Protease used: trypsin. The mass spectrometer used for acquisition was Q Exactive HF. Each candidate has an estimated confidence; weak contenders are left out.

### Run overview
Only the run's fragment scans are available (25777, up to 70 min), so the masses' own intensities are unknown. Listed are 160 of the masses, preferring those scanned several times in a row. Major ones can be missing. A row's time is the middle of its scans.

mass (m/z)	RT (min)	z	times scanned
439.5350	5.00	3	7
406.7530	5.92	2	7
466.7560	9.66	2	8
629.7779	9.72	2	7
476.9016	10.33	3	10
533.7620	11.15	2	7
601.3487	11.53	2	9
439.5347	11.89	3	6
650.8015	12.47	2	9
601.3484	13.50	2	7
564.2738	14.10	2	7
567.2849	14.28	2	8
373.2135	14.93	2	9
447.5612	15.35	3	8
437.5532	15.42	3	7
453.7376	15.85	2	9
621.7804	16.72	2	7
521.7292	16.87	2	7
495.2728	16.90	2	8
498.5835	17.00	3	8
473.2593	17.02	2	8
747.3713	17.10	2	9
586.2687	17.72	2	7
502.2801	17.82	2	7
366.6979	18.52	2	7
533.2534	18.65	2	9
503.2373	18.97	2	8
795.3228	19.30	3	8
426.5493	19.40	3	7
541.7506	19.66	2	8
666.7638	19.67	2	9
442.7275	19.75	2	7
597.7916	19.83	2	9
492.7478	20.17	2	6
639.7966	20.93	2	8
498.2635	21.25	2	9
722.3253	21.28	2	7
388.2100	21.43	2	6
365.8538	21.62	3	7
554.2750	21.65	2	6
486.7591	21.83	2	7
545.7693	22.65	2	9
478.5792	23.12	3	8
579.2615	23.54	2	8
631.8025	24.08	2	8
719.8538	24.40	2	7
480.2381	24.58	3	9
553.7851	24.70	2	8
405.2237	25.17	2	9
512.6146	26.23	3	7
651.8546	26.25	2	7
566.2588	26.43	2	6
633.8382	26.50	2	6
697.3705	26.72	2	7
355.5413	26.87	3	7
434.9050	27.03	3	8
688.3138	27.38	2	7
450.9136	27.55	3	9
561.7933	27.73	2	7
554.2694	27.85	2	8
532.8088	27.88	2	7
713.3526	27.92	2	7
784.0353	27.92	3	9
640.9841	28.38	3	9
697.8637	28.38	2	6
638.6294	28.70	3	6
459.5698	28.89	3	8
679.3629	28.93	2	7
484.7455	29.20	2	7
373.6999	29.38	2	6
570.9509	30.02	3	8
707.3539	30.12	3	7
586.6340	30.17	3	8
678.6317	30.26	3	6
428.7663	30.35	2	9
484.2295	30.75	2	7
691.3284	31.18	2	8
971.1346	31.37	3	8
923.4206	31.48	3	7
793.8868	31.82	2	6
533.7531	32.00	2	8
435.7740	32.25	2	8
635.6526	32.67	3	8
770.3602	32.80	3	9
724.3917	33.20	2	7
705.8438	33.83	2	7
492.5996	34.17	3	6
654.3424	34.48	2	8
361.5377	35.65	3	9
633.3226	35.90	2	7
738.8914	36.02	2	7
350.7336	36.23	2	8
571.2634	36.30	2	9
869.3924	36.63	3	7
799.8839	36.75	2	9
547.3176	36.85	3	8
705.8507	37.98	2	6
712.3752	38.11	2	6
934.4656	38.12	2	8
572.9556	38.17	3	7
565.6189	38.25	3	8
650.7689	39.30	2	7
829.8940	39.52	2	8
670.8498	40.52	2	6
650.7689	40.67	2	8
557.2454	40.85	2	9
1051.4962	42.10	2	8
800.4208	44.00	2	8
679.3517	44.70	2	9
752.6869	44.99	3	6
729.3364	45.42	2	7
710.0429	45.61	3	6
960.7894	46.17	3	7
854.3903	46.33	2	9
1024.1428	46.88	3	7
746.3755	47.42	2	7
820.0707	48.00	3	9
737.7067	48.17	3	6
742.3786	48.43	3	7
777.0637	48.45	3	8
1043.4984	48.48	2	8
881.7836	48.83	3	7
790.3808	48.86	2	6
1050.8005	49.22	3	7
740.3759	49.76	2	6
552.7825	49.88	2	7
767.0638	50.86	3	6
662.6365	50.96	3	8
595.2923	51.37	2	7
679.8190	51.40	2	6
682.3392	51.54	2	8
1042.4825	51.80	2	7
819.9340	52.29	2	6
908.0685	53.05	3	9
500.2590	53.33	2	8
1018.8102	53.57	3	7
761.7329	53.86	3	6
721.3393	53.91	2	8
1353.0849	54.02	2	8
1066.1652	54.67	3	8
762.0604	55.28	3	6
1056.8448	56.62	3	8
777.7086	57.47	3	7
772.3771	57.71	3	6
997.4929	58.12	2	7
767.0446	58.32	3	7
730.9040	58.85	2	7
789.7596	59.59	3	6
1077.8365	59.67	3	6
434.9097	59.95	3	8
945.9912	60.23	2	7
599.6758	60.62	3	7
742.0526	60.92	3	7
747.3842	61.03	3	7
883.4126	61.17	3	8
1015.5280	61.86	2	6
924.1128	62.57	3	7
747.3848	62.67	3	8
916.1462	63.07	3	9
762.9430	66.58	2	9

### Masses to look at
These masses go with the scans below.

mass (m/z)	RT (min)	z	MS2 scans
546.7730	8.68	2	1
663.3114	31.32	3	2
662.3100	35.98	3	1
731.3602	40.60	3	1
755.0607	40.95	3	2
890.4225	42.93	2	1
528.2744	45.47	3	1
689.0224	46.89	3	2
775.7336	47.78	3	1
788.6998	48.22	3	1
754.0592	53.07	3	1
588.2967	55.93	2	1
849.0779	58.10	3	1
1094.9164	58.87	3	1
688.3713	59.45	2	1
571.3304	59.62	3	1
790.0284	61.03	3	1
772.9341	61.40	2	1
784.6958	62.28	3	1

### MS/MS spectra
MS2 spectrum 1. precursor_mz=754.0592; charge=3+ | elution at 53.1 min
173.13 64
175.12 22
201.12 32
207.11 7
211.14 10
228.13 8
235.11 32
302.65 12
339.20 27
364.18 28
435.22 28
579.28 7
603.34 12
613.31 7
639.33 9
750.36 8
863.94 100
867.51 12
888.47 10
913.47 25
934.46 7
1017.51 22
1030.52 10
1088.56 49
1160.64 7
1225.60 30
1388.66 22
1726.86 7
Sequence: SIYAVPLQYHAEGLDSEVLR
Chance of being right: 0.99
Alternative assignments: -
Assigned peaks:
mz,ion
173.13,a2
175.12,y1
201.12,b2
207.11,int. YA-CO
211.14,int. PL
235.11,int. YA
339.20,int. PLQ
364.18,b3
435.22,b4
603.34,y5
613.31,y11^2
750.36,y13-NH3^2
863.94,y15^2
888.47,y8
913.47,y16^2
1017.51,y9
1030.52,y18^2
1088.56,y10
1225.60,y11
1388.66,y12
1726.86,y15

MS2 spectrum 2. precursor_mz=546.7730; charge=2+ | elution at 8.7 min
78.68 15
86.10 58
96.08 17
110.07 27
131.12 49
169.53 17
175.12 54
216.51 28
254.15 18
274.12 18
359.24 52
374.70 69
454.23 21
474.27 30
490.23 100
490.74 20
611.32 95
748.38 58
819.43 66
Sequence: LC(+57.02)AHHDALR
Chance of being right: 0.99
Alternative assignments: -
Assigned peaks:
mz,ion
86.10,immonium L/I
110.07,immonium H
175.12,y1
274.12,b2
359.24,y3
374.70,y6^2
474.27,y4
490.23,y8^2
611.32,y5
748.38,y6
819.43,y7

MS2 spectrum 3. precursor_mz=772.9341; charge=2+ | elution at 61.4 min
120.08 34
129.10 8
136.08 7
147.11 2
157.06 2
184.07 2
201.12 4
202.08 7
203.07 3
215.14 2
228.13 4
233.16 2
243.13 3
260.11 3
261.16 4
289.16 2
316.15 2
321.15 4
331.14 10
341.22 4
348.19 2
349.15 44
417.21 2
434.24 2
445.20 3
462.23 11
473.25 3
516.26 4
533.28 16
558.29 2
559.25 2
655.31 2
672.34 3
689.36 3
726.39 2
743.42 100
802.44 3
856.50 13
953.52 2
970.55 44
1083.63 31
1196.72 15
Sequence: NSFLINIPLPFGGR
Chance of being right: 0.99
Alternative assignments: -
Assigned peaks:
mz,ion
120.08,immonium F
184.07,b2-H2O
202.08,b2
228.13,int. IN
233.16,int. FL-CO
261.16,int. FL
289.16,y3
321.15,a3
331.14,b3-H2O
341.22,int. LIN
348.19,int. SFL
349.15,b3
434.24,a4
445.20,b4-NH3
462.23,b4
516.26,y5-NH3
533.28,y5
558.29,b5-NH3
672.34,b6-NH3
689.36,b6
726.39,y7-NH3
743.42,y7
802.44,b7
856.50,y8
953.52,y9-NH3
970.55,y9
1083.63,y10
1196.72,y11

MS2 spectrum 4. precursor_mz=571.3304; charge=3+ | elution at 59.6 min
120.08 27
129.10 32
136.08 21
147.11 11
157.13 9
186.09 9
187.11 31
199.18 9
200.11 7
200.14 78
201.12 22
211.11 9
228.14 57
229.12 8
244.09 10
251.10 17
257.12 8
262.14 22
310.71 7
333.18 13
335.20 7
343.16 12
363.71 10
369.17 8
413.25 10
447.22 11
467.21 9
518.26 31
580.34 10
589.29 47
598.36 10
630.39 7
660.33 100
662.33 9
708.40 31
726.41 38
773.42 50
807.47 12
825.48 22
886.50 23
Sequence: QASVVLAGVLLAAANADK via the M+1 peak
Chance of being right: 0.99
Alternative assignments: -
Assigned peaks:
mz,ion
129.10,y1-H2O
147.11,y1
186.09,int. AN
187.11,int. SV
200.11,b2
228.14,int. AGV
257.12,int. AAN
262.14,y2
333.18,y3
369.17,b4-NH3
447.22,y4
518.26,y5
580.34,b6-H2O
589.29,y6
598.36,b6
660.33,y7
708.40,b8-H2O
726.41,b8
773.42,y8
807.47,b9-H2O
825.48,b9
886.50,y9

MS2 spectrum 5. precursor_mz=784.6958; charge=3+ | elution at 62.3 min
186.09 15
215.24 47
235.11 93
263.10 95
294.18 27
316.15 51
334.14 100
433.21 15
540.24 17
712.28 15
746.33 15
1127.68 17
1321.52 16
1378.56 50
Sequence: DFAVLSDILGDEDHLGDMDFK
Chance of being right: 0.90
Alternative assignments: -
Assigned peaks:
mz,ion
235.11,a2
263.10,b2
294.18,y2
316.15,int. LSD
334.14,b3
433.21,b4
746.33,y13^2
1378.56,y12

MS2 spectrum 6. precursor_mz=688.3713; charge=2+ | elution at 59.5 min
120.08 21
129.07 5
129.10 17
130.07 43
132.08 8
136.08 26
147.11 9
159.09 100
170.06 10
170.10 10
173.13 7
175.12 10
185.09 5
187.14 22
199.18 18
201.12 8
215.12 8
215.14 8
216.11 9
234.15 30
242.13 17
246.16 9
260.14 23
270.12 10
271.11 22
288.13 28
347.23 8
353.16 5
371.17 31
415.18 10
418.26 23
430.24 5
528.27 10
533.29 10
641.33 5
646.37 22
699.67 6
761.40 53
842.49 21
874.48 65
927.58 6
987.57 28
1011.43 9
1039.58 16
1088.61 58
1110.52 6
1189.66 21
Sequence: WTTLLDLDALSK
Chance of being right: 0.90
Alternative assignments: -
Assigned peaks:
mz,ion
129.10,y1-H2O
147.11,y1
159.09,immonium W
173.13,int. LS-CO
187.14,int. TL-CO
201.12,int. LS
215.14,int. TL
234.15,y2
260.14,a2
270.12,b2-H2O
288.13,b2
347.23,y3
371.17,b3-H2O
415.18,int. DLDA
418.26,y4
533.29,y5
646.37,y6
761.40,y7
874.48,y8
987.57,y9
1088.61,y10
1189.66,y11

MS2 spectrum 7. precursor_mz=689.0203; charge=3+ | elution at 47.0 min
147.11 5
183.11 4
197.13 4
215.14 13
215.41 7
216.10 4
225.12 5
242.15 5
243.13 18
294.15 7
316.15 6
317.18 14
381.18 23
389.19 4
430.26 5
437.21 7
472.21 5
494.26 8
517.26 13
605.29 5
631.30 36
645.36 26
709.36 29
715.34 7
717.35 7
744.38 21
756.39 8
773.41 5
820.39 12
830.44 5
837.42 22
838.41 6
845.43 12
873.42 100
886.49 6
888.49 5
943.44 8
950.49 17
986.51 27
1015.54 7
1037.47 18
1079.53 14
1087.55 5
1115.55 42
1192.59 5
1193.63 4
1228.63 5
Sequence: RTMQNLEIELQSQLSM(+15.99)K
Chance of being right: 0.99
Alternative assignments: -
Assigned peaks:
mz,ion
147.11,y1
215.14,int. LE-CO
216.10,int. QS
225.12,int. LE-H2O
242.15,int. LQ
243.13,int. LE
294.15,y2
316.15,b5^2
317.18,y3-CH4SO
381.18,y3
389.19,b3
430.26,y4-CH4SO
437.21,b7^2
494.26,y4
517.26,b4
605.29,y5-NH3
631.30,b5
645.36,y6-CH4SO
709.36,y6
744.38,b6
773.41,y7-CH4SO
820.39,y7-NH3
837.42,y7
845.43,a7
873.42,b7
886.49,y8-CH4SO
950.49,y8
986.51,b8
1015.54,y9-CH4SO
1079.53,y9
1087.55,a9
1115.55,b9
1228.63,b10
Probably co-isolated: RAEDGSVIDYELIDQDAR (3+), giving b4 472.21, b7 715.34, y6 717.35, b9 943.44

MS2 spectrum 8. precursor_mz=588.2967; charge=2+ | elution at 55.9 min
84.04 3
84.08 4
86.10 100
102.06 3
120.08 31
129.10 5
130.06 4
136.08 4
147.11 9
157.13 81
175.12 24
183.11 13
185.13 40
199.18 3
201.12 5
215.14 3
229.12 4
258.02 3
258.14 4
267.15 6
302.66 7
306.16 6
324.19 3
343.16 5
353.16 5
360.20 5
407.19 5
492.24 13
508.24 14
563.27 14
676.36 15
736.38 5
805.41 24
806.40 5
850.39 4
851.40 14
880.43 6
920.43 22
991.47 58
Sequence: AIADELAWMR
Chance of being right: 0.99
Alternative assignments: -
Assigned peaks:
mz,ion
84.04,immonium E-H2O
86.10,immonium L/I
102.06,immonium E
157.13,a2
175.12,y1
185.13,b2
306.16,y2
492.24,y3
563.27,y4
676.36,y5
805.41,y6
920.43,y7
991.47,y8

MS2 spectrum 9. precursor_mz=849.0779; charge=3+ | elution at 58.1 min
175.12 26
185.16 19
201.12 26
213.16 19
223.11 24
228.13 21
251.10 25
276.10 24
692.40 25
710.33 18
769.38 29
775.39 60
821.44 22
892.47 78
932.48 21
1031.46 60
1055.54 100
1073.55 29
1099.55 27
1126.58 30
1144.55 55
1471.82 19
Sequence: M(+15.99)IHNGIEYGLM(+15.99)QAYAEGFDILK
Chance of being right: 0.90
Alternative assignments: -
Assigned peaks:
mz,ion
276.10,int. M(+15.99)Q
692.40,y6
710.33,b12^2
821.44,y7
892.47,y8
1031.46,b9
1055.54,y9
1126.58,y10
1144.55,b10

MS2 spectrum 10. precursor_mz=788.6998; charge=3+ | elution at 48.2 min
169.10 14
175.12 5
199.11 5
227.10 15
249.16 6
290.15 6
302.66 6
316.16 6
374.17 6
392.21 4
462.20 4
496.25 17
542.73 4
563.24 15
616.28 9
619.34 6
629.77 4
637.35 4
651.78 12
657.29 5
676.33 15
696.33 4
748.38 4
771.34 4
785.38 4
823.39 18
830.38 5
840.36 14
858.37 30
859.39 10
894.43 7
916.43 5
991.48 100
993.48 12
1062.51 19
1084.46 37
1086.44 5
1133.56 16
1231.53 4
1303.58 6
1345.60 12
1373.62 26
Sequence: REGGEQGGSPEFAAPAFLTGDRD
Chance of being right: 0.99
Alternative assignments: -
Assigned peaks:
mz,ion
169.10,int. AP
199.11,int. PE-CO
227.10,int. PE
290.15,y2
316.16,int. PAF
374.17,int. PEF
462.20,y4
496.25,y9^2
542.73,b11^2
563.24,y5
616.28,b12^2
651.78,b13^2
657.29,b6
676.33,y6
696.33,y13-H2O^2
771.34,b8
823.39,y7
830.38,a9
840.36,b9-H2O
858.37,b9
894.43,y8
991.48,y9
1062.51,y10
1084.46,b11
1133.56,y11
1231.53,b12
1373.62,b14

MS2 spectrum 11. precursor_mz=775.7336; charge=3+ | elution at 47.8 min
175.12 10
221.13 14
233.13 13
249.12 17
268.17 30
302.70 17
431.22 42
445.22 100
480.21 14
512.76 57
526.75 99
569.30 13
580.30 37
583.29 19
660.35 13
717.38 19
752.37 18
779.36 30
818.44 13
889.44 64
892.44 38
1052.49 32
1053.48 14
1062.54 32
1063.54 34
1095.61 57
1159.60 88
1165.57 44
Sequence: TGQTHVQHYLPGLLDAIM(+15.99)EGK via the M+1 peak
Chance of being right: 0.90
Alternative assignments: -
Assigned peaks:
mz,ion
268.17,int. LPG
445.22,b8^2
480.21,y4
526.75,b9^2
580.30,y11^2
583.29,b10^2
752.37,b7
779.36,y7
889.44,b8
892.44,y8
1052.49,b9
1062.54,y10
1063.54,y10 iso1
1095.61,y11-CH4SO
1159.60,y11
1165.57,b10

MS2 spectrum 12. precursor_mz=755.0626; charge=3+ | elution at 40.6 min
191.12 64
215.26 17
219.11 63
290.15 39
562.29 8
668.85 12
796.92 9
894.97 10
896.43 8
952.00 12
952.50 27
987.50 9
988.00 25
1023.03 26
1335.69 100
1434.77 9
Sequence: AFAAGGPVSAVPDKVTTQEYVR
Chance of being right: 0.90
Alternative assignments: -
Assigned peaks:
mz,ion
191.12,a2
219.11,b2
290.15,b3
796.92,y14^2
894.97,y16^2
896.43,y7
952.00,y18^2
952.50,y18^2 iso1
987.50,y19^2
1023.03,y20^2
1335.69,y11
1434.77,y12

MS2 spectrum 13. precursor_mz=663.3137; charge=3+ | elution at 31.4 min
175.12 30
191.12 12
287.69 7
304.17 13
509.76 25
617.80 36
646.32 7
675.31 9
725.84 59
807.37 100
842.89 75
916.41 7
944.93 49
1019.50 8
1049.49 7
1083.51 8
Sequence: VGFAYTDTDRQNYNPAR
Chance of being right: 0.99
Alternative assignments: -
Assigned peaks:
mz,ion
175.12,y1
304.17,b3
509.76,y8^2
617.80,y10^2
675.31,y11^2
725.84,y12^2
807.37,y13^2
842.89,y14^2
916.41,y15^2
944.93,y16^2

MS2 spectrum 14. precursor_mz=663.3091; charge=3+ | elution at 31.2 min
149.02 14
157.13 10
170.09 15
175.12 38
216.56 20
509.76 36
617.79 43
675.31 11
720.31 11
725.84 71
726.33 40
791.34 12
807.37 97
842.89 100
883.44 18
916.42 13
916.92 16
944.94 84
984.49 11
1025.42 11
Same precursor as scan 13 and at about the same time. The peaks in common include scan 13's y8^2, y10^2, y11^2, y12^2, y13^2, y14^2, y15^2 and y16^2.
Sequence: VGFAYTDTDRQNYNPAR
Chance of being right: 0.90
Alternative assignments: -
Assigned peaks:
mz,ion
175.12,y1
509.76,y8^2
617.79,y10^2
675.31,y11^2
725.84,y12^2
807.37,y13^2
842.89,y14^2
916.42,y15^2
916.92,y15^2 iso1
944.94,y16^2

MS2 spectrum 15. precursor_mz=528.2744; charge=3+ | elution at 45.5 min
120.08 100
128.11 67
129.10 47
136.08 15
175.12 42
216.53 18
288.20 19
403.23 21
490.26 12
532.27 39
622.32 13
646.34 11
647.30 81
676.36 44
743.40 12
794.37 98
Sequence: YKEAALLFDEVER
Chance of being right: 0.98
Alternative assignments: -
Assigned peaks:
mz,ion
120.08,immonium F
136.08,immonium Y
175.12,y1
403.23,y3
532.27,y4
646.34,y11^2
647.30,y5
676.36,b6
794.37,y6

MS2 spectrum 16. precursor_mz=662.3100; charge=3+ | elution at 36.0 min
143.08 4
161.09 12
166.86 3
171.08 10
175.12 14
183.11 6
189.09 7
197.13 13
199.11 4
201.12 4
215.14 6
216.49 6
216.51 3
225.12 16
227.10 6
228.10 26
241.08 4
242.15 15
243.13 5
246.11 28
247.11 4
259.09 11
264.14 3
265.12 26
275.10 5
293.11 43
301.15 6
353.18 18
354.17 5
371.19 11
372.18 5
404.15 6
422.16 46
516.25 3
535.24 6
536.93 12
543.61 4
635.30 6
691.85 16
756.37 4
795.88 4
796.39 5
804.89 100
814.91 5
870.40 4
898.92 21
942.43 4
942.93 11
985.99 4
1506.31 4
Sequence: TSGMPEIC(+57.02)QEYSGTLRR
Chance of being right: 0.99
Alternative assignments: -
Assigned peaks:
mz,ion
161.09,a2
171.08,b2-H2O
175.12,y1
189.09,b2
197.13,int. TL-H2O
199.11,int. PE-CO
215.14,int. TL
225.12,int. EI-H2O
227.10,int. PE
228.10,b3-H2O
243.13,int. EI
246.11,b3
265.12,int. EY-CO
275.10,int. EY-H2O
293.11,int. EY
635.30,y10^2
691.85,y11^2
756.37,y12^2
795.88,y13-H2O^2
796.39,y13-NH3^2
804.89,y13^2
870.40,y14^2
898.92,y15^2
942.43,y16^2

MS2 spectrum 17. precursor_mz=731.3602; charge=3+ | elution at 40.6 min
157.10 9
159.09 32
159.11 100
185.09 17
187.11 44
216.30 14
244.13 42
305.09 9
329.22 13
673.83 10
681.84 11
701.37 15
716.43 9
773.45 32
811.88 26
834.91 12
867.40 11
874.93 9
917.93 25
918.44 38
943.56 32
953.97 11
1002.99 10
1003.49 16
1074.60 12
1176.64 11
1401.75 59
Sequence: SVGISGC(+57.02)EPETMGLGPIGSSKK via the M+1 peak
Chance of being right: 0.90
Alternative assignments: -
Assigned peaks:
mz,ion
157.10,int. VG
159.11,a2
187.11,b2
244.13,b3
305.09,int. SGC(+57.02)
701.37,y14^2
716.43,y7
773.45,y8
917.93,y18^2
918.44,y18^2 iso1
943.56,y10
1002.99,y20^2
1003.49,y20^2 iso1
1074.60,y11
1401.75,y14

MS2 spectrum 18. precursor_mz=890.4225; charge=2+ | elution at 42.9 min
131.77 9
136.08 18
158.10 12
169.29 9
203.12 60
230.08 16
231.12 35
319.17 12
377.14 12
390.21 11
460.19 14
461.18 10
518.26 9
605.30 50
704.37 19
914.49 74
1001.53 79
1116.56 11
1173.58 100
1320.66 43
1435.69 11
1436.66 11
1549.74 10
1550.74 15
Sequence: MVNDFGDSPIVSQAGSR
Chance of being right: 0.99
Alternative assignments: -
Assigned peaks:
mz,ion
203.12,a2
230.08,int. ND
231.12,b2
319.17,y3
377.14,int. NDF
390.21,y4
460.19,b4
518.26,y5
605.30,y6
704.37,y7
914.49,y9
1001.53,y10
1116.56,y11
1173.58,y12
1320.66,y13
1435.69,y14
1549.74,y15
1550.74,y15 iso1

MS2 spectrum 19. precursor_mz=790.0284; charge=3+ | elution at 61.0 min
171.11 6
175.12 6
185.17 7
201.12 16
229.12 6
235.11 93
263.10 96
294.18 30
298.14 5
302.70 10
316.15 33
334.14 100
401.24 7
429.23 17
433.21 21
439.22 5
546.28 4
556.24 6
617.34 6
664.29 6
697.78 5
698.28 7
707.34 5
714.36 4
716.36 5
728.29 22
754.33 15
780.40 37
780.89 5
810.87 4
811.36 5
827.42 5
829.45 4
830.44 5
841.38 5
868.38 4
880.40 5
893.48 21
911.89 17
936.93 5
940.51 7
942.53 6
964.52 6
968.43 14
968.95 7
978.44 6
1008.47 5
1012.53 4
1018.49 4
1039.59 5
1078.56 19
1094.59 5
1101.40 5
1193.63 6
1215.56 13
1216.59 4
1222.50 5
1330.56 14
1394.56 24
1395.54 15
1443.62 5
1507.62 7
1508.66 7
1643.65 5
Against scan 5, this peptide measures about 16.00 Da heavier. Shared peaks include that scan's b2, b3, b4 and y2. Shifted by that mass, divided by the ion's charge: that scan's y12 to 1394.56, y13^2 to 754.33.
Sequence: DFAVLSDILGDEDHLGDM(+15.99)DFK
Chance of being right: 0.99
Alternative assignments: -
Assigned peaks:
mz,ion
201.12,int. LS
229.12,int. DI
235.11,a2
263.10,b2
294.18,y2
298.14,int. LSD-H2O
316.15,int. LSD
334.14,b3
429.23,int. LSDI
433.21,b4
546.28,b5
556.24,y4
664.29,y6-CH4SO
697.78,y12^2
698.28,y12^2 iso1
728.29,y6
754.33,y13^2
810.87,y14^2
841.38,y7
868.38,y15^2
911.89,y16^2
968.43,y17^2
978.44,y8
1222.50,y10
1330.56,y12-CH4SO
1394.56,y12
1507.62,y13
Probably co-isolated: GIGELGISGAAPAVVNAIYNATGVR (3+), giving b2 171.11, y1 175.12, y6 617.34, y7 780.40, y9 964.52, b13 1094.59

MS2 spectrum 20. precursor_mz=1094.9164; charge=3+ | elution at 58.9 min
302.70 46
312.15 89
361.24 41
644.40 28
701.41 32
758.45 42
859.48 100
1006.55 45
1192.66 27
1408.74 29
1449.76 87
Sequence: KIGGAEFLAQGTLYPDVIESVSFTGGPSVTIK via the M+1 peak
Chance of being right: 0.90
Alternative assignments: -
Assigned peaks:
mz,ion
312.15,int. PDV
361.24,y3
644.40,y6
701.41,y7
758.45,y8
859.48,y9
1006.55,y10
1192.66,y12
1408.74,y14
1449.76,b14

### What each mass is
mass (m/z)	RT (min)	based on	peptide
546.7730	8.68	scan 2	LC(+57.02)AHHDALR
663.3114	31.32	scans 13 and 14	VGFAYTDTDRQNYNPAR
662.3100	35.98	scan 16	TSGMPEIC(+57.02)QEYSGTLRR
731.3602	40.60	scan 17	SVGISGC(+57.02)EPETMGLGPIGSSKK via the M+1 peak
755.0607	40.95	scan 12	AFAAGGPVSAVPDKVTTQEYVR
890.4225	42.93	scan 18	MVNDFGDSPIVSQAGSR
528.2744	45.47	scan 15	YKEAALLFDEVER
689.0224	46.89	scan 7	RTMQNLEIELQSQLSM(+15.99)K
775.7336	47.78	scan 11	TGQTHVQHYLPGLLDAIM(+15.99)EGK via the M+1 peak
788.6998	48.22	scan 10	REGGEQGGSPEFAAPAFLTGDRD
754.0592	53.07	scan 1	SIYAVPLQYHAEGLDSEVLR
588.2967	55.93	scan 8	AIADELAWMR
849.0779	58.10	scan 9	M(+15.99)IHNGIEYGLM(+15.99)QAYAEGFDILK
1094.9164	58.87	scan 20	KIGGAEFLAQGTLYPDVIESVSFTGGPSVTIK via the M+1 peak
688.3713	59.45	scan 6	WTTLLDLDALSK
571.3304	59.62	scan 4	QASVVLAGVLLAAANADK via the M+1 peak
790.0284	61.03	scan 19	DFAVLSDILGDEDHLGDM(+15.99)DFK
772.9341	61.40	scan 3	NSFLINIPLPFGGR
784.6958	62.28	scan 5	DFAVLSDILGDEDHLGDMDFK